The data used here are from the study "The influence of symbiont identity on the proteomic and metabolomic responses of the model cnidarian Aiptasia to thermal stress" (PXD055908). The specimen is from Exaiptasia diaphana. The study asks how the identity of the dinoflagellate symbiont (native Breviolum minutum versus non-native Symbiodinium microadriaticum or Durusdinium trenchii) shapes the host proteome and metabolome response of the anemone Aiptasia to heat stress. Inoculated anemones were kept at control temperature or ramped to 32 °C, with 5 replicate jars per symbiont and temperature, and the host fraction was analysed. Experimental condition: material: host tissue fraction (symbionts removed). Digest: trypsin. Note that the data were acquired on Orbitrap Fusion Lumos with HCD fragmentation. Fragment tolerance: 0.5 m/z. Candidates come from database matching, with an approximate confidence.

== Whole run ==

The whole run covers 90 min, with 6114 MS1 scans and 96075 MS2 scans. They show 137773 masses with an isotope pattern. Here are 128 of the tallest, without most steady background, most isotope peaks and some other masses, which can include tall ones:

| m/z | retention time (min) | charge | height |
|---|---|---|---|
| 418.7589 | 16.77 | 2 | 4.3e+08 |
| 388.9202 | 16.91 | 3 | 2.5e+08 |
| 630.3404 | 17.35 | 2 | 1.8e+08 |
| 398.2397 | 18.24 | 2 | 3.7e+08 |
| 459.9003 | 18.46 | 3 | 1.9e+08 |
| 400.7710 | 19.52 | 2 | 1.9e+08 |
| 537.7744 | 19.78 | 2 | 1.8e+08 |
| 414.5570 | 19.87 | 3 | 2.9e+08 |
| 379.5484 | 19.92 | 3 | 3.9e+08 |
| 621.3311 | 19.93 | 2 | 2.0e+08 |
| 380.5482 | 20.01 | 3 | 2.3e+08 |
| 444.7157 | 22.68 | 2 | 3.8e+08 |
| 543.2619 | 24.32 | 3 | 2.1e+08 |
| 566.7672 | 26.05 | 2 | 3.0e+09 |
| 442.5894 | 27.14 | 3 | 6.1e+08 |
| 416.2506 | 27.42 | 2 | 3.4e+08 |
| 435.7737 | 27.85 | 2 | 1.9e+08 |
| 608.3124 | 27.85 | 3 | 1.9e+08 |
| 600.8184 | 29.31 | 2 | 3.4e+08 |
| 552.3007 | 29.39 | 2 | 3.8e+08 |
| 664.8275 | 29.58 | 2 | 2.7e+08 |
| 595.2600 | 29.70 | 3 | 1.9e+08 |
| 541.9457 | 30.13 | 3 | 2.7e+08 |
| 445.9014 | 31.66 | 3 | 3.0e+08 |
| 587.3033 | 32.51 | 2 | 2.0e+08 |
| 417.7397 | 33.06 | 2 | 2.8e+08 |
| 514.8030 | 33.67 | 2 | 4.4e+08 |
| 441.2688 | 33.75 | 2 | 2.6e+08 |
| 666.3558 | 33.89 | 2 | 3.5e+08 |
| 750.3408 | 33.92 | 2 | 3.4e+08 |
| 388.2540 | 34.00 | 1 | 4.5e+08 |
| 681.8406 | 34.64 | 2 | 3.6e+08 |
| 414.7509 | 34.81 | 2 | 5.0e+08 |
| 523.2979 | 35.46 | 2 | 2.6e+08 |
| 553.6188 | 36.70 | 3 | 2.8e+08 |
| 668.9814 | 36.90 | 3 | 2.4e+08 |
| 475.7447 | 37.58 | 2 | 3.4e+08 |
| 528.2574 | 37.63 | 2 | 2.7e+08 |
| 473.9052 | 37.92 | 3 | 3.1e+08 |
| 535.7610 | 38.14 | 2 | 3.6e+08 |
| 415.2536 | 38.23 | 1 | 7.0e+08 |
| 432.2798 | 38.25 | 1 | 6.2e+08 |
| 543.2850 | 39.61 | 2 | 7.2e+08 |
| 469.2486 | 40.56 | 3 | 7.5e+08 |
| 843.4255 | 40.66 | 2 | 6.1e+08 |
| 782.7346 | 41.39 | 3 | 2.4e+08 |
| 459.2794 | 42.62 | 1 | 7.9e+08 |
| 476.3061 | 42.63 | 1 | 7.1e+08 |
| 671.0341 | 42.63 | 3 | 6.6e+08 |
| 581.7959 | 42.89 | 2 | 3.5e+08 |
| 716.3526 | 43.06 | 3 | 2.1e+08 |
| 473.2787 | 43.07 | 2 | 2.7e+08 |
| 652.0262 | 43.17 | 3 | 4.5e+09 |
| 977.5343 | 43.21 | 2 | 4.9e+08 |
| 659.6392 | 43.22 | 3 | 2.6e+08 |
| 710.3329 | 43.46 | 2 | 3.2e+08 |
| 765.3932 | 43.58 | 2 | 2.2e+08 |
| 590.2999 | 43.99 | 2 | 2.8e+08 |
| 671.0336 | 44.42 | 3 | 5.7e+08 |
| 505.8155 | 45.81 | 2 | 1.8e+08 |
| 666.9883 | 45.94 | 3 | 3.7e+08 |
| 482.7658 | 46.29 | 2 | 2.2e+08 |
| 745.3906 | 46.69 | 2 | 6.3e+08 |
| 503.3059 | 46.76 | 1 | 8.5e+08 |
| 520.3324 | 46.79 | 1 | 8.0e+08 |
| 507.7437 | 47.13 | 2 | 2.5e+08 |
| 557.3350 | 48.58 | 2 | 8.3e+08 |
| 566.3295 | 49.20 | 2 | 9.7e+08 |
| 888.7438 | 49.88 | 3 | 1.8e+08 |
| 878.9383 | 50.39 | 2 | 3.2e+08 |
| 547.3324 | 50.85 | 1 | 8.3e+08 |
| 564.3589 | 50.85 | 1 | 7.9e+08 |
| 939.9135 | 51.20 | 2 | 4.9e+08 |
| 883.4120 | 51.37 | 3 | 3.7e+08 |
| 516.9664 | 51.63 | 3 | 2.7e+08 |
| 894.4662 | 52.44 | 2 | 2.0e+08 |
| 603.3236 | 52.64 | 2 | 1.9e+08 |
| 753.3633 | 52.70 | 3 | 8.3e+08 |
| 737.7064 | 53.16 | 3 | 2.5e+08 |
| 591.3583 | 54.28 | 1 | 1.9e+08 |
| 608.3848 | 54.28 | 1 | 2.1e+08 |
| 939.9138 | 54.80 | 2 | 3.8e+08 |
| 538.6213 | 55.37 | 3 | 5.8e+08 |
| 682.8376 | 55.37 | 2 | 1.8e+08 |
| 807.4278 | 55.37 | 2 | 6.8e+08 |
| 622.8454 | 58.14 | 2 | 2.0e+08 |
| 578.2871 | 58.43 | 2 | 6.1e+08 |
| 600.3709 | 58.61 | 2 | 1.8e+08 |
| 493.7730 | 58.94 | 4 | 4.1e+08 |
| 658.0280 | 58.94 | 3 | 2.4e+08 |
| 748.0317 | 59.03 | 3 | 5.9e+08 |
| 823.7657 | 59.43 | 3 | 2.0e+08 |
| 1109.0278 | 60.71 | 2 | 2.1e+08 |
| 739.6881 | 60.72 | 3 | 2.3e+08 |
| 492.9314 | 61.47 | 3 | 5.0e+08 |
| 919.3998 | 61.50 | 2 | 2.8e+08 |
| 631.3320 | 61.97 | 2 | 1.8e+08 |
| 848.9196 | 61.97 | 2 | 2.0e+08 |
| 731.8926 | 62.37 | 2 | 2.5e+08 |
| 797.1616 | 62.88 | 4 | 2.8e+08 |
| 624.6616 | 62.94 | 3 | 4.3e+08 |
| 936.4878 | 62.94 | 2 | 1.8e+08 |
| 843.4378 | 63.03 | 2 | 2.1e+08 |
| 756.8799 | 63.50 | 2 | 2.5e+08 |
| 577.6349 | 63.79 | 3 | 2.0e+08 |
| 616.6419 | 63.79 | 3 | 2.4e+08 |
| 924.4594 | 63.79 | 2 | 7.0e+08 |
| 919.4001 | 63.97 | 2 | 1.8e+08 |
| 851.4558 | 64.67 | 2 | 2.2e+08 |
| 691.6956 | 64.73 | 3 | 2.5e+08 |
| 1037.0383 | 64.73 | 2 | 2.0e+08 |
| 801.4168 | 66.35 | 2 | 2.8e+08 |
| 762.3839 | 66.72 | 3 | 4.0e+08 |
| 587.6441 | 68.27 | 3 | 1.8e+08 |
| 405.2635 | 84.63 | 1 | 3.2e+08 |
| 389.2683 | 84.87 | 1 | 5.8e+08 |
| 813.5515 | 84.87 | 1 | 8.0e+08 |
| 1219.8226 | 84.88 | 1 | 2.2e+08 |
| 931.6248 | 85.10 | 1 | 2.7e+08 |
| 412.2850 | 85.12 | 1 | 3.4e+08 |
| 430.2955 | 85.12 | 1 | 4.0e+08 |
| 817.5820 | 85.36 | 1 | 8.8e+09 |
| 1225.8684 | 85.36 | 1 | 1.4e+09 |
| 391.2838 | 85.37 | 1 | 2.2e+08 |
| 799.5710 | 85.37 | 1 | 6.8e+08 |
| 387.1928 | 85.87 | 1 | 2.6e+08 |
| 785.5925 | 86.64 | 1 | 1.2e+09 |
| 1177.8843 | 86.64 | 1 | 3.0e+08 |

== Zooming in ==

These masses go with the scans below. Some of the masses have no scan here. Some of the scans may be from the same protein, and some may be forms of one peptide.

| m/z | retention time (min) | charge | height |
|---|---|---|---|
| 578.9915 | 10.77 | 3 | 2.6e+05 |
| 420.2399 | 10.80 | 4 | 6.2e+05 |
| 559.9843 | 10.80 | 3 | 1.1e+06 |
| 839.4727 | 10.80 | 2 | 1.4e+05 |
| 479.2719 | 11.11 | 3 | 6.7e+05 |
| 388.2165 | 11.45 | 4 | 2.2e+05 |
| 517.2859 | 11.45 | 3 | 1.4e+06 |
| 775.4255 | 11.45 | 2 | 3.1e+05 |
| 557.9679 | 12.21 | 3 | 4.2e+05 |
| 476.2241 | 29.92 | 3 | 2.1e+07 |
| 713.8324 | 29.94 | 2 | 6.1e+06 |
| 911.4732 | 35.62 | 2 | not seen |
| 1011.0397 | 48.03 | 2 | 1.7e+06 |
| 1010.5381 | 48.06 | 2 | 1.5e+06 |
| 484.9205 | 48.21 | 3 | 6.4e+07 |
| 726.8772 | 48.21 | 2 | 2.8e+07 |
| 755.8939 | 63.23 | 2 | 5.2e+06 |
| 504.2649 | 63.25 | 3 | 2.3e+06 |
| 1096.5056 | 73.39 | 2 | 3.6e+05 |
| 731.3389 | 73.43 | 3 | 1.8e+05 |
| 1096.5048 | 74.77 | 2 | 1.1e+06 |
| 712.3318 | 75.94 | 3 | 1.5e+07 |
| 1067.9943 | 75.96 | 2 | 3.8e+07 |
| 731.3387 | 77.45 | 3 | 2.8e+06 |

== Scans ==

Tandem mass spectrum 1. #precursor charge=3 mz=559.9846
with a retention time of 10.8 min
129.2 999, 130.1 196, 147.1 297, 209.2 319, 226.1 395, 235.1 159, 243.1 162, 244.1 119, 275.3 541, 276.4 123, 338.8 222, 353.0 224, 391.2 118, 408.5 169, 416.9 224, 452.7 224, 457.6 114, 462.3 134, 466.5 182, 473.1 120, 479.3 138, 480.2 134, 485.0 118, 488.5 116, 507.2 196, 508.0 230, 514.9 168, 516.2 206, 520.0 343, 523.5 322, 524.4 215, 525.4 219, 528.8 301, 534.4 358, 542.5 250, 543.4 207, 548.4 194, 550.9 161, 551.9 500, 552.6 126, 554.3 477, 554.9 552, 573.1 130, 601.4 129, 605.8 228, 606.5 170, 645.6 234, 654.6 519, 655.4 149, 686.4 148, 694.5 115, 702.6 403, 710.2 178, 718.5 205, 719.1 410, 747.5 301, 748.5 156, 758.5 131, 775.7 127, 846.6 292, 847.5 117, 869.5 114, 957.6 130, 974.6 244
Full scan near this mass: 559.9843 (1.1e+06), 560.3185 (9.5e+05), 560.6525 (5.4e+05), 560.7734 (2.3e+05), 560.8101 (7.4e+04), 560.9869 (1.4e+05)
Peptide: NKKPHVQVNVGSDKK
Conf.: 0.99
From: Uncharacterized protein (A0A913YB00)
Peaks accounted for: [(129.2, "y1-18"), (147.1, "y1"), (243.1, "b2"), (275.3, "y2"), (416.9, "b7^2"), (466.5, "b8^2"), (523.5, "b9^2"), (534.4, "y5"), (554.3, "precursor-18^3"), (573.1, "b10^2"), (601.4, "b11^2"), (654.6, "y12^2"), (702.6, "b13^2"), (718.5, "y13^2"), (747.5, "y7"), (748.5, "y7 M+1"), (846.6, "y8"), (847.5, "y8 M+1"), (957.6, "y9-17"), (974.6, "y9")]

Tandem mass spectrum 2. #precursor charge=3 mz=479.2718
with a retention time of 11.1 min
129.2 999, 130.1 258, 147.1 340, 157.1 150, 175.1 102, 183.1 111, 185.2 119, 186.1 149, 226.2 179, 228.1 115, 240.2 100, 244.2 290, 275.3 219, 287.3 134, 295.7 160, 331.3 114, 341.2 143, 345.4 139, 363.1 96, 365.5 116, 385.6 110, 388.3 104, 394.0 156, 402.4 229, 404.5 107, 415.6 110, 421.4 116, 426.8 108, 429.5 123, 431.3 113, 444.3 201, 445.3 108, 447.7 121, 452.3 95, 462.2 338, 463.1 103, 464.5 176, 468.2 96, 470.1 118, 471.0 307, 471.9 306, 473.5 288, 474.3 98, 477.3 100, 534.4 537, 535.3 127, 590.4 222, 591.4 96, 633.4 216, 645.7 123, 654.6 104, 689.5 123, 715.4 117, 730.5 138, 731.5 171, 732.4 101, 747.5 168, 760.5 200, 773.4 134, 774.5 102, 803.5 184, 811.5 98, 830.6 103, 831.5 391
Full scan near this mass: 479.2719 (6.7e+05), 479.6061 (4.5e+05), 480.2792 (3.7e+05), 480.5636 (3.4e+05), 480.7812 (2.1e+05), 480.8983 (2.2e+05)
Against scan 1, this peptide measures about 242.14 Da lighter. The peaks in common include scan 1's y1, y2, y5, y7 and y12^2. Moved by the same mass, divided by the ion's charge: that scan's b8^2 to 345.4 (b6^2 here), b9^2 to 402.4 (b7^2 here).
Peptide: KPHVQVNVGSDKK
Conf.: 0.99
From: Uncharacterized protein (A0A913YB00)
Peaks accounted for: [(129.2, "y1-18"), (147.1, "y1"), (226.2, "b2"), (275.3, "y2"), (345.4, "b6^2"), (402.4, "b7^2"), (477.3, "y4"), (534.4, "y5"), (535.3, "y5 M+1"), (590.4, "b5"), (591.4, "b5 M+1"), (633.4, "y6"), (645.7, "b12^2 or y12-18^2"), (654.6, "y12^2"), (689.5, "b6"), (747.5, "y7"), (803.5, "b7")]

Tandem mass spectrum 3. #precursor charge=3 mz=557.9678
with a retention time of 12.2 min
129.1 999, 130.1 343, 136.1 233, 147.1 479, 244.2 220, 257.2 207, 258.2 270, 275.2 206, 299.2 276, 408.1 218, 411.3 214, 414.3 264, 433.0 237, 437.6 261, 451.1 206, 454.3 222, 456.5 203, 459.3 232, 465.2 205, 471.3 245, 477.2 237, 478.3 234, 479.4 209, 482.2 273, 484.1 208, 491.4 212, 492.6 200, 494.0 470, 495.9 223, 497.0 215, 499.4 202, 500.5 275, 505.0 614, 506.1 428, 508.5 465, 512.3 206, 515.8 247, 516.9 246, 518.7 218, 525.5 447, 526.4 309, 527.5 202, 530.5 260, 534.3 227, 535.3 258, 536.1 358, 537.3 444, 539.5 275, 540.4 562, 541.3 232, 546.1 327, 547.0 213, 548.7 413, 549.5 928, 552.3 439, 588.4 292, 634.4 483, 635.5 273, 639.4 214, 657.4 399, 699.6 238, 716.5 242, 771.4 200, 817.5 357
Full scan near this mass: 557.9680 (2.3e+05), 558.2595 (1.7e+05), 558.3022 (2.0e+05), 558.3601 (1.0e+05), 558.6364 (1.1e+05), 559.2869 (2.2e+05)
Peptide: KKAEEAPTTQEAIQK
Conf.: 0.99
From: Charged multivesicular body protein 4b (A0A913XAQ2)
Peaks accounted for: [(129.1, "y1-18 or b2^2"), (147.1, "y1"), (257.2, "b2 or y2-18"), (258.2, "y2-17"), (275.2, "y2"), (459.3, "y4"), (508.5, "y9^2"), (552.3, "precursor-18^3"), (588.4, "y5"), (639.4, "b6-18"), (657.4, "b6"), (716.5, "y6"), (817.5, "y7")]

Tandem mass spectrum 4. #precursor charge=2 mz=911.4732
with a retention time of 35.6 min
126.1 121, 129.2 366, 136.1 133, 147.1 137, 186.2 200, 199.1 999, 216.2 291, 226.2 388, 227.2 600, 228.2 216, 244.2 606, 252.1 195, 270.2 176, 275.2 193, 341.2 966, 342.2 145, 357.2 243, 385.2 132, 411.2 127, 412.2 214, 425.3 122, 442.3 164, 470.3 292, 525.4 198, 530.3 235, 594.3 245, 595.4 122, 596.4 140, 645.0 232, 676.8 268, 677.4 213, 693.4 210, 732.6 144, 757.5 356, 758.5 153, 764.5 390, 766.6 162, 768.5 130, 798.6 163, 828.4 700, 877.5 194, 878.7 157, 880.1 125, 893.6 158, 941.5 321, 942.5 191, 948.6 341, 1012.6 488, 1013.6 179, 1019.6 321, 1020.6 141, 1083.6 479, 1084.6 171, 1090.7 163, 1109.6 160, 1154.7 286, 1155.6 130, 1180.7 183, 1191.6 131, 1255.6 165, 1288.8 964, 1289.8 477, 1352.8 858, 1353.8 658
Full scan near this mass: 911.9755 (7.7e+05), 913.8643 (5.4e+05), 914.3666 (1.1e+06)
Peptide: IINEPTAAAIAYGM[Oxidation]DKK
Conf.: 0.99
From: Uncharacterized protein (A0A913YB00)
Peaks accounted for: [(129.2, "y1-18"), (136.1, "Y immonium"), (147.1, "y1"), (199.1, "a2"), (227.2, "b2"), (275.2, "y2"), (341.2, "b3"), (442.3, "a4"), (470.3, "b4"), (594.3, "y5"), (595.4, "y5 M+1"), (732.6, "y14-18^2"), (757.5, "y6"), (758.5, "y6 M+1"), (798.6, "y15^2"), (828.4, "y7"), (941.5, "y8"), (942.5, "y8 M+1"), (1012.6, "y9"), (1013.6, "y9 M+1"), (1083.6, "y10"), (1084.6, "y10 M+1"), (1154.7, "y11"), (1155.6, "y11 M+1"), (1255.6, "y12"), (1352.8, "y13"), (1353.8, "y13 M+1")]

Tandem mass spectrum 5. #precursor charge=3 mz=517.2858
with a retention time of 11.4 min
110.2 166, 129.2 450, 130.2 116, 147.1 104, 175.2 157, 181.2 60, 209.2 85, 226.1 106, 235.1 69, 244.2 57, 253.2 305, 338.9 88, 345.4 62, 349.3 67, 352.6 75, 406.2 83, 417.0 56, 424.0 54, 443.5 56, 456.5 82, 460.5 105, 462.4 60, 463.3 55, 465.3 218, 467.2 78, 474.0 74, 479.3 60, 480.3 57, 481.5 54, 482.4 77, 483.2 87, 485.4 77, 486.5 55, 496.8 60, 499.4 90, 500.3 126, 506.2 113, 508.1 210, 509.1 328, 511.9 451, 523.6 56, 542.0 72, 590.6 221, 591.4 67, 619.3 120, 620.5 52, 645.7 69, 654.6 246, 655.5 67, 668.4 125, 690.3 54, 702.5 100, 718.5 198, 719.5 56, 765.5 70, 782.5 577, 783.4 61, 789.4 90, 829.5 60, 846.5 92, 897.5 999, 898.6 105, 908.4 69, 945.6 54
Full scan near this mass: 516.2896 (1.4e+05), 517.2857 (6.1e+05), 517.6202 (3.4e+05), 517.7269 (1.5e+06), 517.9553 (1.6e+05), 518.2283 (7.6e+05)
Against scan 1, the neutral mass is about 128.10 Da lighter. Shared peaks include that scan's b7^2, b9^2, b13^2 and y1. Moved by the same mass, divided by the ion's charge: scan 1's y5 to 406.2 (y4 here), y7 to 619.3 (y6 here), y9 to 846.5 (y8 here), y12^2 to 590.6 (y11^2 here), y13^2 to 654.6 (y12^2 here).
Peptide: NKKPHVQVNVGSDK
Conf.: 0.99
From: Uncharacterized protein (A0A913YB00)
Peaks accounted for: [(110.2, "H immonium"), (129.2, "y1-18"), (147.1, "y1"), (175.2, "y3^2"), (226.1, "b2-17"), (253.2, "y5^2"), (349.3, "y3"), (406.2, "y4"), (417.0, "b7^2"), (424.0, "y8^2"), (523.6, "b9^2"), (542.0, "y10^2"), (590.6, "y11^2"), (619.3, "y6"), (620.5, "y6 M+1"), (654.6, "y12^2"), (702.5, "b13^2"), (718.5, "y7 or y13^2"), (846.5, "y8"), (945.6, "y9")]

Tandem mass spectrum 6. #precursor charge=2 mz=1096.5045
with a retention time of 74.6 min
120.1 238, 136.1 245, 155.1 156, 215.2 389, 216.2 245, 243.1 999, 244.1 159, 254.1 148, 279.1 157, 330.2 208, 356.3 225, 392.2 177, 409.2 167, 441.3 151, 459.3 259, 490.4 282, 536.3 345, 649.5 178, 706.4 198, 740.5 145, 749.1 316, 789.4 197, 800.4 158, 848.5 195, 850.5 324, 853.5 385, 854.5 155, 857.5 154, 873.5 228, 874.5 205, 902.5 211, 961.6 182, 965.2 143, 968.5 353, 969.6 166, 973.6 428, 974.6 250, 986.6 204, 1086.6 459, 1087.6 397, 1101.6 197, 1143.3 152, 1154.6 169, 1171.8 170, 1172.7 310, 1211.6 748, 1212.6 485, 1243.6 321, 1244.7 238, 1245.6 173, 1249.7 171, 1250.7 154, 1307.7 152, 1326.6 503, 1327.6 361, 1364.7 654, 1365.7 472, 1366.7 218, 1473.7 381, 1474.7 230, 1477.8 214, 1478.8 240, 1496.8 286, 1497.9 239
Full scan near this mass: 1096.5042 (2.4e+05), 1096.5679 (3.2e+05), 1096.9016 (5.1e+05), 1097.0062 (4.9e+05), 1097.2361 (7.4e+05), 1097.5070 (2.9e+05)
Peptide: IEIESFFDGE[Carbamidomethyl]DFSETLTR
Conf.: 0.80
Close rivals: IEIESFFD[Carbamidomethyl]GEDFSETLTR 0.05; another sequence or form 0.15
Same sequence; the site is what is uncertain.
From: Uncharacterized protein (A0A913YB00)
Fragments explained for the leading candidate: [(120.1, "F immonium"), (215.2, "a2"), (243.1, "b2"), (356.3, "b3"), (490.4, "y4"), (706.4, "y6"), (848.5, "b7-18"), (853.5, "y7"), (854.5, "y7 M+1"), (968.5, "y8"), (969.6, "y8 M+1"), (1154.6, "y9"), (1211.6, "y10"), (1212.6, "y10 M+1"), (1326.6, "y11"), (1327.6, "y11 M+1"), (1473.7, "y12"), (1474.7, "y12 M+1")]

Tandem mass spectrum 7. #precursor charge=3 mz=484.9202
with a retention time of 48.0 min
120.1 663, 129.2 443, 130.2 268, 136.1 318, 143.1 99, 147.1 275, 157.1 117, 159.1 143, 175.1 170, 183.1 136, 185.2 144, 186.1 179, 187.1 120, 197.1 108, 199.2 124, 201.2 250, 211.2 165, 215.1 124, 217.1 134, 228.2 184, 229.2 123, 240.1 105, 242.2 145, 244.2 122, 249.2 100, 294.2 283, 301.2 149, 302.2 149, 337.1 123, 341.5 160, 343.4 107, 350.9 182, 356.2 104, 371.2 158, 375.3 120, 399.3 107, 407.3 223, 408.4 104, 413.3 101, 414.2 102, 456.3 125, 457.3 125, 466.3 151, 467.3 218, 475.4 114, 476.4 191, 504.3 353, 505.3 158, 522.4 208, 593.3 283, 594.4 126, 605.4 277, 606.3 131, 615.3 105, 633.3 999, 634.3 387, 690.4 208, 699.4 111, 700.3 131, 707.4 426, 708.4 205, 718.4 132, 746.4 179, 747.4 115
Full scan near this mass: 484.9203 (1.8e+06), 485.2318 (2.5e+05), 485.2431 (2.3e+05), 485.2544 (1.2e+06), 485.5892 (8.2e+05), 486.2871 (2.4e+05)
Peptide: ARFEELNADLFK
Conf.: 0.99
From: Uncharacterized protein (A0A913YB00)
Peaks accounted for: [(120.1, "F immonium"), (129.2, "y1-18"), (147.1, "y1"), (211.2, "b2-17"), (228.2, "b2"), (294.2, "y2"), (375.3, "b3"), (407.3, "y3"), (466.3, "b8^2 or y8-18^2"), (475.4, "y8^2"), (504.3, "b4"), (522.4, "y4"), (593.3, "y5"), (594.4, "y5 M+1"), (615.3, "b5-18"), (633.3, "b5"), (634.3, "b5 M+1"), (707.4, "y6"), (708.4, "y6 M+1"), (746.4, "b6")]

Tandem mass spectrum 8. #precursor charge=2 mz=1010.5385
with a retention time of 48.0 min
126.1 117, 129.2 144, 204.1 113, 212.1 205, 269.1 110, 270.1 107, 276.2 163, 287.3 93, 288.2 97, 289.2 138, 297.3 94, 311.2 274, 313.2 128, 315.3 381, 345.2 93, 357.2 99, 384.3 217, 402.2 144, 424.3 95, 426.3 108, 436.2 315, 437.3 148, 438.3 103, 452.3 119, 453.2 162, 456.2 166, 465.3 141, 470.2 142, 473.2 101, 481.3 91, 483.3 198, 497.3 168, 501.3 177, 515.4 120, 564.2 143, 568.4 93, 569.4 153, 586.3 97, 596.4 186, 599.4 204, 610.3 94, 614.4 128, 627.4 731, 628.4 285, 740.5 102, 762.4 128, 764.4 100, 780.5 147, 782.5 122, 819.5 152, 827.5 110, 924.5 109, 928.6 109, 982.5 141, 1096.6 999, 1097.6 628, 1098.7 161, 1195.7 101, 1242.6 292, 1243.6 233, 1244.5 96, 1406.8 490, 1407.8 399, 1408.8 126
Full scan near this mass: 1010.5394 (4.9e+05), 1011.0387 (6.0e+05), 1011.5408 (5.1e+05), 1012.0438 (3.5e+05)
Peptide: VGGTADLPNVPATSLPSQPAK
Conf.: 0.90
From: Charged multivesicular body protein 4b (A0A913XAQ2)
Peaks accounted for: [(129.2, "a2 or y1-18"), (287.3, "a4"), (297.3, "b4-18 or y3-18"), (315.3, "y3"), (426.3, "y4-17"), (473.2, "a6"), (483.3, "b6-18"), (501.3, "b6"), (586.3, "a7"), (596.4, "b7-18"), (614.4, "b7"), (627.4, "y6"), (628.4, "y6 M+1"), (740.5, "y7"), (827.5, "y8"), (924.5, "b10"), (928.6, "y9"), (1096.6, "y11"), (1097.6, "y11 M+1"), (1195.7, "y12"), (1406.8, "y14"), (1407.8, "y14 M+1")]

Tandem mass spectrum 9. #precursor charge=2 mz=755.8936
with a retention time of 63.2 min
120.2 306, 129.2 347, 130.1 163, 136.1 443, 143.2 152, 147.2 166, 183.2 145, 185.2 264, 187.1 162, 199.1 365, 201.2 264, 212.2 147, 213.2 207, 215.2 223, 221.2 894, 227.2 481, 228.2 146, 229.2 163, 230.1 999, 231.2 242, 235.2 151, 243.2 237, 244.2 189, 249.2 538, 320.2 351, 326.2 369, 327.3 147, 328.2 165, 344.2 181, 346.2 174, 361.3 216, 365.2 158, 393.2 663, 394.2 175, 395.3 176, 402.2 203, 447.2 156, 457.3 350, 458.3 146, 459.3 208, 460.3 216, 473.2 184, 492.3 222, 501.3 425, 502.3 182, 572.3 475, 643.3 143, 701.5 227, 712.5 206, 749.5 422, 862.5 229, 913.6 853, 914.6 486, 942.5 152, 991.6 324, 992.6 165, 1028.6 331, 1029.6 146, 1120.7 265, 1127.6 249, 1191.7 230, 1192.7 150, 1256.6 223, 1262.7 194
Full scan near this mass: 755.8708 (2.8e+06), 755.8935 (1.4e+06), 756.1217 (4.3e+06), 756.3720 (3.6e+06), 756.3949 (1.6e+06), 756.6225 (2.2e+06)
Peptide: TFAAEEISAMVLTK
Conf.: 0.99
From: Uncharacterized protein (A0A913YB00)
Peaks accounted for: [(120.2, "F immonium"), (129.2, "y1-18"), (147.2, "y1"), (221.2, "a2"), (249.2, "b2"), (320.2, "b3"), (344.2, "y3-17"), (361.3, "y3"), (460.3, "y4"), (492.3, "a5"), (749.5, "y7"), (862.5, "y8"), (991.6, "y9"), (992.6, "y9 M+1"), (1120.7, "y10"), (1191.7, "y11"), (1192.7, "y11 M+1"), (1262.7, "y12")]

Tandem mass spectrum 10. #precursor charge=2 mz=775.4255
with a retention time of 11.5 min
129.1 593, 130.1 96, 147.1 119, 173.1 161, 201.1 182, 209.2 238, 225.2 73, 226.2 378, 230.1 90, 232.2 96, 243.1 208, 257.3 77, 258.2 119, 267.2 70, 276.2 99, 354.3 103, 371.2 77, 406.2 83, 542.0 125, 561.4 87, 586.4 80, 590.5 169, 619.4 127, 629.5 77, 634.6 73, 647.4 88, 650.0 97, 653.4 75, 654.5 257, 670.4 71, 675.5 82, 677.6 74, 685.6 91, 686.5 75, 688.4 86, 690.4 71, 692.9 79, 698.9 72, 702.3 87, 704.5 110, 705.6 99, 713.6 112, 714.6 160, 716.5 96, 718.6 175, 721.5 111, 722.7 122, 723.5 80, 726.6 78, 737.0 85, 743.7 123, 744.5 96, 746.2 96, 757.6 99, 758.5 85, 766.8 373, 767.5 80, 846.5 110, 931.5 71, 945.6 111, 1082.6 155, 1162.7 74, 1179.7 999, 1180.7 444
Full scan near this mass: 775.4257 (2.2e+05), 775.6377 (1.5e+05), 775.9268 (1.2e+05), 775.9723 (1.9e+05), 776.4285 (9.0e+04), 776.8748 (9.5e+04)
The same neutral mass as scan 5, at another charge and at about the same time. The peaks in common include scan 5's y1, y4, y6, y8, y9, y10^2, y11^2 and y12^2.
Peptide: NKKPHVQVNVGSDK
Conf.: 0.99
From: Uncharacterized protein (A0A913YB00)
Peaks accounted for: [(129.1, "y1-18"), (147.1, "y1"), (225.2, "b2-18"), (226.2, "b2-17"), (243.1, "b2"), (354.3, "b3-17"), (371.2, "b3"), (406.2, "y4"), (542.0, "y10^2"), (590.5, "y11^2"), (619.4, "y6"), (654.5, "y12^2"), (704.5, "b6"), (718.6, "y13^2 or y7"), (766.8, "precursor-18^2"), (846.5, "y8"), (931.5, "b8"), (945.6, "y9"), (1082.6, "y10"), (1162.7, "y11-17"), (1179.7, "y11"), (1180.7, "y11 M+1")]

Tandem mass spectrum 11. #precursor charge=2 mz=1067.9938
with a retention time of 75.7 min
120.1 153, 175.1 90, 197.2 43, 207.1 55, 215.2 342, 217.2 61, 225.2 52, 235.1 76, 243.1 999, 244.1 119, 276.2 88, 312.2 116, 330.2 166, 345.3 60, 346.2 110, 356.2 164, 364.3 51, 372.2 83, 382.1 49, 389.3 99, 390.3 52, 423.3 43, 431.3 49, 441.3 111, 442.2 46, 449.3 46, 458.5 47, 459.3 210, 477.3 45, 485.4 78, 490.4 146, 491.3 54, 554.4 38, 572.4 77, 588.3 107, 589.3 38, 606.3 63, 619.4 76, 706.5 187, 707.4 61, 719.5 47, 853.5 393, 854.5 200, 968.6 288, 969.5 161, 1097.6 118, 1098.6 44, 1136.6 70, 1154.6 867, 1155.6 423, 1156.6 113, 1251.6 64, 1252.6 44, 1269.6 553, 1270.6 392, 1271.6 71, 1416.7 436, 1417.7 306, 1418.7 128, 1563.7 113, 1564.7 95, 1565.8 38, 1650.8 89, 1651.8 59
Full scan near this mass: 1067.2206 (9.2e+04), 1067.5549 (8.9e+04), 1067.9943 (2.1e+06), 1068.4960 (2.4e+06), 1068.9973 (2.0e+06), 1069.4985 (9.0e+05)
Peptide: IEIESFFDGEDFSETLTR
Conf.: 0.99
From: Uncharacterized protein (A0A913YB00)
Peaks accounted for: [(120.1, "F immonium"), (175.1, "y1"), (215.2, "a2"), (225.2, "b2-18"), (243.1, "b2"), (276.2, "y2"), (356.2, "b3"), (372.2, "y3-17"), (389.3, "y3"), (485.4, "b4"), (490.4, "y4"), (491.3, "y4 M+1"), (554.4, "b5-18"), (572.4, "b5"), (619.4, "y5"), (706.5, "y6"), (707.4, "y6 M+1"), (719.5, "b6"), (853.5, "y7"), (854.5, "y7 M+1"), (968.6, "y8"), (969.5, "y8 M+1"), (1097.6, "y9"), (1098.6, "y9 M+1"), (1136.6, "y10-18"), (1154.6, "y10"), (1155.6, "y10 M+1"), (1251.6, "y11-18"), (1269.6, "y11"), (1270.6, "y11 M+1"), (1416.7, "y12"), (1417.7, "y12 M+1"), (1563.7, "y13"), (1564.7, "y13 M+1"), (1650.8, "y14"), (1651.8, "y14 M+1")]

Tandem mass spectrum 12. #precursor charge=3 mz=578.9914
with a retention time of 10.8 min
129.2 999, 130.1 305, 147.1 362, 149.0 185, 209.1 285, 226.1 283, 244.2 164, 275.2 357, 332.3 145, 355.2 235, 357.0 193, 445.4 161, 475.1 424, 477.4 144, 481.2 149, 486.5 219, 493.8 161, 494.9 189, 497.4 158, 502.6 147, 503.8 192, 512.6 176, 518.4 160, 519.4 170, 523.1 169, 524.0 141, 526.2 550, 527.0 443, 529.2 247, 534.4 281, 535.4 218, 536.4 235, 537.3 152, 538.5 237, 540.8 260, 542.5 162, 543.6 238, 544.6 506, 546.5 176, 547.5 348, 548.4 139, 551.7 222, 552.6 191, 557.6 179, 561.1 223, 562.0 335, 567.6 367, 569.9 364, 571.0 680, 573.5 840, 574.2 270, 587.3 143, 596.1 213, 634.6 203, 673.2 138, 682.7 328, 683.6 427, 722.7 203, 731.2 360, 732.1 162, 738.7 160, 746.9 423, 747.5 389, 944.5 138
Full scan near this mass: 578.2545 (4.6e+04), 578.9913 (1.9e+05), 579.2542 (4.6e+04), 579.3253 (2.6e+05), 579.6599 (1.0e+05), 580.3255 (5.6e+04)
Compared with scan 1, this peptide measures about 57.02 Da heavier. Recurring here: scan 1's y1, y2, y5 and y7. Moved by the same mass, divided by the ion's charge: scan 1's b7^2 to 445.4, b8^2 to 494.9, b13^2 to 731.2, y12^2 to 682.7, y13^2 to 746.9.
Peptide: NKKPH[Carbamidomethyl]VQVNVGSDKK
Conf.: 0.85
Close rivals: another sequence or form 0.15
From: Uncharacterized protein (A0A913YB00)
Peaks accounted for: [(129.2, "y1-18"), (147.1, "y1"), (275.2, "y2"), (445.4, "b7^2"), (477.4, "y4"), (494.9, "b8^2"), (534.4, "y5"), (634.6, "y11^2"), (682.7, "y12^2"), (731.2, "b13^2"), (746.9, "y13^2"), (747.5, "y7")]

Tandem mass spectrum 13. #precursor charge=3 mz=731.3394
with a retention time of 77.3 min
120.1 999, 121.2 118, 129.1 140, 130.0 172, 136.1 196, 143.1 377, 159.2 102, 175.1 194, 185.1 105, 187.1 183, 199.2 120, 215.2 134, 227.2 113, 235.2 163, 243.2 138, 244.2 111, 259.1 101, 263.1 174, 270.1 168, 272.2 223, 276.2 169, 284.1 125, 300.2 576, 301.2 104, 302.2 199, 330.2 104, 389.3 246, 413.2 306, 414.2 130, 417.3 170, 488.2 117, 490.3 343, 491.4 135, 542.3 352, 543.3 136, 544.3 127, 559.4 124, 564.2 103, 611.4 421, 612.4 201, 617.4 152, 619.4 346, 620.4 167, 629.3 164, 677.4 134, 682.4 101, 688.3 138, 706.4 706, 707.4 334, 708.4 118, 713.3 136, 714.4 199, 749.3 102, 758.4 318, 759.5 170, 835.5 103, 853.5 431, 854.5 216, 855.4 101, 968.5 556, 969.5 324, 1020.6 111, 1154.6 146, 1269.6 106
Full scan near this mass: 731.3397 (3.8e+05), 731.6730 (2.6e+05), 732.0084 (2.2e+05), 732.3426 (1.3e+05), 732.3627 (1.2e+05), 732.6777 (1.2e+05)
Relative to scan 11, this peptide measures about 57.02 Da heavier. Recurring here: that scan's y3, y4, y5, y6, y7, y8, y10 and y11. Moved by the same mass: that scan's b2 to 300.2, b3 to 413.2, b4 to 542.3, b5 to 629.3.
Peptide: [Carbamidomethyl]-IEIESFFDGEDFSETLTR
Conf.: 0.70
Close rivals: another sequence or form 0.30
From: Uncharacterized protein (A0A913YB00), if the peptide is right
Peaks accounted for: [(120.1, "F immonium"), (143.1, "a1"), (175.1, "y1"), (272.2, "a2"), (276.2, "y2"), (300.2, "b2"), (389.3, "y3"), (413.2, "b3"), (490.3, "y4"), (491.4, "y4 M+1"), (542.3, "b4"), (543.3, "b4 M+1"), (611.4, "b5-18"), (612.4, "b5-18 M+1"), (619.4, "y5"), (620.4, "y5 M+1"), (629.3, "b5"), (688.3, "y6-18"), (706.4, "y6"), (707.4, "y6 M+1"), (758.4, "b6-18"), (759.5, "b6-18 M+1"), (835.5, "y7-18"), (853.5, "y7"), (854.5, "y7 M+1"), (968.5, "y8"), (969.5, "y8 M+1"), (1020.6, "b8-18"), (1154.6, "y10"), (1269.6, "y11")]

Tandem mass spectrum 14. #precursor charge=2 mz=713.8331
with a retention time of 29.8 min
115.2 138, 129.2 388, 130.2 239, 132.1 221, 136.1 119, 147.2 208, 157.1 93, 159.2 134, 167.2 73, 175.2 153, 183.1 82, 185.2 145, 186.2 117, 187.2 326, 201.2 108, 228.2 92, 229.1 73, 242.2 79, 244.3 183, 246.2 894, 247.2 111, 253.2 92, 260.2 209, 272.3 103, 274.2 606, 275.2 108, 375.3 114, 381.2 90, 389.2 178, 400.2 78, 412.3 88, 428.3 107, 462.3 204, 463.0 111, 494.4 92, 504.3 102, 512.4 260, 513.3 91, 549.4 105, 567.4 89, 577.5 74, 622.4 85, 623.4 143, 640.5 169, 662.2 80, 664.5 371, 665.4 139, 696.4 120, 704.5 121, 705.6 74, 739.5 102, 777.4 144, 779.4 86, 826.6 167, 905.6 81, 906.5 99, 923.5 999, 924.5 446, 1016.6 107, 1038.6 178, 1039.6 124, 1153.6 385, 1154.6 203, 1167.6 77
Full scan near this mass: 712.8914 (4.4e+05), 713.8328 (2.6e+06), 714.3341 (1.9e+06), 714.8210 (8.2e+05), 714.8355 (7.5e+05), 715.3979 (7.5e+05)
Peptide: SWDDPSVQHDLK
Conf.: 0.99
From: Uncharacterized protein (A0A913YB00)
Peaks accounted for: [(129.2, "y1-18"), (147.2, "y1"), (159.2, "W immonium"), (242.2, "y2-18"), (246.2, "a2"), (260.2, "y2"), (274.2, "b2"), (375.3, "y3"), (389.2, "b3"), (462.3, "y8^2"), (504.3, "b4"), (512.4, "y4"), (513.3, "y4 M+1"), (577.5, "y10^2"), (622.4, "y5-18"), (623.4, "y5-17"), (640.5, "y5"), (739.5, "y6"), (826.6, "y7"), (905.6, "y8-18"), (906.5, "y8-17"), (923.5, "y8"), (924.5, "y8 M+1"), (1038.6, "y9"), (1039.6, "y9 M+1"), (1153.6, "y10"), (1154.6, "y10 M+1"), (1167.6, "b10")]

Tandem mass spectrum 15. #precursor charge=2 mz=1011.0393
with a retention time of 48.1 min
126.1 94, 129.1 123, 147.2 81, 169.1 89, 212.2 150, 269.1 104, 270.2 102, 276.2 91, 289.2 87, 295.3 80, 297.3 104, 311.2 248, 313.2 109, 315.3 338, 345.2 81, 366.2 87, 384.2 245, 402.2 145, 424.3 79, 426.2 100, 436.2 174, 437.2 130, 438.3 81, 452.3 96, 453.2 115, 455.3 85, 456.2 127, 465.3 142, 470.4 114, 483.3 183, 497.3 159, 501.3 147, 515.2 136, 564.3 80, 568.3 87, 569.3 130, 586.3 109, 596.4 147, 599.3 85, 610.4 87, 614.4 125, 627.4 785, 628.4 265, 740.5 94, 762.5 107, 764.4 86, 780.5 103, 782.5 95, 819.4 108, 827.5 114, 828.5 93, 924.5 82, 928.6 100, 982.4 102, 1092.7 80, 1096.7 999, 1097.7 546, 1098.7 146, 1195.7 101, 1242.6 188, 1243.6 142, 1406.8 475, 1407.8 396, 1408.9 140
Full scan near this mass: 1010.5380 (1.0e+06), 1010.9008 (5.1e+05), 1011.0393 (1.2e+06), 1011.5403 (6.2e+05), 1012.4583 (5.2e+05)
Peptide: VGGTADLPNVPATSLPSQPAK via the M+1 peak
Conf.: 0.98
From: Charged multivesicular body protein 4b (A0A913XAQ2)
Peaks accounted for: [(129.1, "a2 or y1-18"), (147.2, "y1"), (297.3, "y3-18 or b4-18"), (315.3, "y3 or b4"), (483.3, "b6-18"), (501.3, "b6"), (586.3, "a7"), (596.4, "b7-18"), (610.4, "y6-17"), (614.4, "b7"), (627.4, "y6"), (628.4, "y6 M+1"), (740.5, "y7"), (827.5, "y8"), (924.5, "b10"), (928.6, "y9"), (1092.7, "b12"), (1096.7, "y11"), (1097.7, "y11 M+1"), (1195.7, "y12"), (1406.8, "y14"), (1407.8, "y14 M+1")]

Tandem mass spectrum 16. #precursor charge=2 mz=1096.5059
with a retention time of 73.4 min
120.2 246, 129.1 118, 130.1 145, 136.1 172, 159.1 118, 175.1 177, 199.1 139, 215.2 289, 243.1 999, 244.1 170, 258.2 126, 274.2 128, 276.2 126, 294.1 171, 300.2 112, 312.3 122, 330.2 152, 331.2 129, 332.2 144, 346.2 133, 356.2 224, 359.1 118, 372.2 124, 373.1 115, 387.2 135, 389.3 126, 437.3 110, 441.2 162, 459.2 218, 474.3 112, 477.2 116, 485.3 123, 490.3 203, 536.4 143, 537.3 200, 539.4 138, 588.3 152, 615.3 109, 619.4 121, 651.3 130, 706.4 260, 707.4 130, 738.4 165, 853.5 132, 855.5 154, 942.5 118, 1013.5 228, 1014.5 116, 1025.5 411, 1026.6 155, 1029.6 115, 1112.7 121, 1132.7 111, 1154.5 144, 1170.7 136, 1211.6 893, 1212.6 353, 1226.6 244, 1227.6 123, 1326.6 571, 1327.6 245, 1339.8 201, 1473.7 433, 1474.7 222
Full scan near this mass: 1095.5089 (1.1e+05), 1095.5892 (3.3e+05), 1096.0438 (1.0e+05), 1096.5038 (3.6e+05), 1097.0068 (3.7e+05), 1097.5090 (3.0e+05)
Compared with scan 11, this peptide measures about 57.02 Da heavier. Shared peaks include scan 11's b4, y1, y2, y3, y4, y5, y6 and y7. Moved by the same mass: that scan's y8 to 1025.5, y9 to 1154.5, y10 to 1211.6, y11 to 1326.6, y12 to 1473.7.
Peptide: IEIESFFDGED[Carbamidomethyl]FSETLTR
Conf.: 0.85
Close rivals: another sequence or form 0.15
From: Uncharacterized protein (A0A913YB00)
Peaks accounted for: [(120.2, "F immonium"), (175.1, "y1"), (215.2, "a2"), (243.1, "b2"), (258.2, "y2-18"), (276.2, "y2"), (356.2, "b3"), (389.3, "y3"), (485.3, "b4"), (490.3, "y4"), (619.4, "y5"), (706.4, "y6"), (707.4, "y6 M+1"), (853.5, "y7"), (1025.5, "y8"), (1026.6, "y8 M+1"), (1154.5, "y9"), (1211.6, "y10"), (1212.6, "y10 M+1"), (1326.6, "y11"), (1327.6, "y11 M+1"), (1473.7, "y12"), (1474.7, "y12 M+1")]

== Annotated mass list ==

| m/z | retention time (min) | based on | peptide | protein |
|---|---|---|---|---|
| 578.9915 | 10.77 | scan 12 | NKKPH[Carbamidomethyl]VQVNVGSDKK | Uncharacterized protein (A0A913YB00) |
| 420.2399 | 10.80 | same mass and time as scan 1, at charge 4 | NKKPHVQVNVGSDKK | Uncharacterized protein (A0A913YB00) |
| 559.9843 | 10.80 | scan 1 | NKKPHVQVNVGSDKK | Uncharacterized protein (A0A913YB00) |
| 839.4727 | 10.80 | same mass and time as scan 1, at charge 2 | NKKPHVQVNVGSDKK | Uncharacterized protein (A0A913YB00) |
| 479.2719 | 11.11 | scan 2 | KPHVQVNVGSDKK | Uncharacterized protein (A0A913YB00) |
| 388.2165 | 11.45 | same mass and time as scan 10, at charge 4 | NKKPHVQVNVGSDK | Uncharacterized protein (A0A913YB00) |
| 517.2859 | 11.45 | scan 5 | NKKPHVQVNVGSDK | Uncharacterized protein (A0A913YB00) |
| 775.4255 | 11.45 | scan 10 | NKKPHVQVNVGSDK | Uncharacterized protein (A0A913YB00) |
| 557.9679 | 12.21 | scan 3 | KKAEEAPTTQEAIQK | Charged multivesicular body protein 4b (A0A913XAQ2) |
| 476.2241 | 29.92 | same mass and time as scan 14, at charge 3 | SWDDPSVQHDLK | Uncharacterized protein (A0A913YB00) |
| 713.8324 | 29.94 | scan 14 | SWDDPSVQHDLK | Uncharacterized protein (A0A913YB00) |
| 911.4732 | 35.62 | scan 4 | IINEPTAAAIAYGM[Oxidation]DKK | Uncharacterized protein (A0A913YB00) |
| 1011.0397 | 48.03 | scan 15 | VGGTADLPNVPATSLPSQPAK via the M+1 peak | Charged multivesicular body protein 4b (A0A913XAQ2) |
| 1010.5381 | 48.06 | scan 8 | VGGTADLPNVPATSLPSQPAK | Charged multivesicular body protein 4b (A0A913XAQ2) |
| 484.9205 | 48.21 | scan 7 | ARFEELNADLFK | Uncharacterized protein (A0A913YB00) |
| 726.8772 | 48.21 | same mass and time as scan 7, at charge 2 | ARFEELNADLFK | Uncharacterized protein (A0A913YB00) |
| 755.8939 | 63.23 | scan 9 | TFAAEEISAMVLTK | Uncharacterized protein (A0A913YB00) |
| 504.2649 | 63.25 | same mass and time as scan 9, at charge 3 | TFAAEEISAMVLTK | Uncharacterized protein (A0A913YB00) |
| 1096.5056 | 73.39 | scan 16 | IEIESFFDGED[Carbamidomethyl]FSETLTR | Uncharacterized protein (A0A913YB00) |
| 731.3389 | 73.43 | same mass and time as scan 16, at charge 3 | IEIESFFDGED[Carbamidomethyl]FSETLTR | Uncharacterized protein (A0A913YB00) |
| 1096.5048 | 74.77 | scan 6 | IEIESFFDGE[Carbamidomethyl]DFSETLTR (site uncertain) | Uncharacterized protein (A0A913YB00) |
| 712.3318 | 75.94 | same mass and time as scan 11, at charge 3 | IEIESFFDGEDFSETLTR | Uncharacterized protein (A0A913YB00) |
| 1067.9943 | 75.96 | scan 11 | IEIESFFDGEDFSETLTR | Uncharacterized protein (A0A913YB00) |
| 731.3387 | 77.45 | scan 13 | [Carbamidomethyl]-IEIESFFDGEDFSETLTR (uncertain) | Uncharacterized protein (A0A913YB00), if the peptide is right |

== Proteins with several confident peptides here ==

- Scans 1, 2, 4, 5, 6, 7, 9, 10, 11, 12, 14 and 16: 8 peptides of Uncharacterized protein (A0A913YB00). These scans cover residues 113-124, 134-162, 208-224 and 317-346 of its 676 residues. Scan 13 may belong here too.
- Scans 3, 8 and 15: 2 peptides of Charged multivesicular body protein 4b (A0A913XAQ2). These scans cover residues 8-22 and 177-197 of its 216 residues.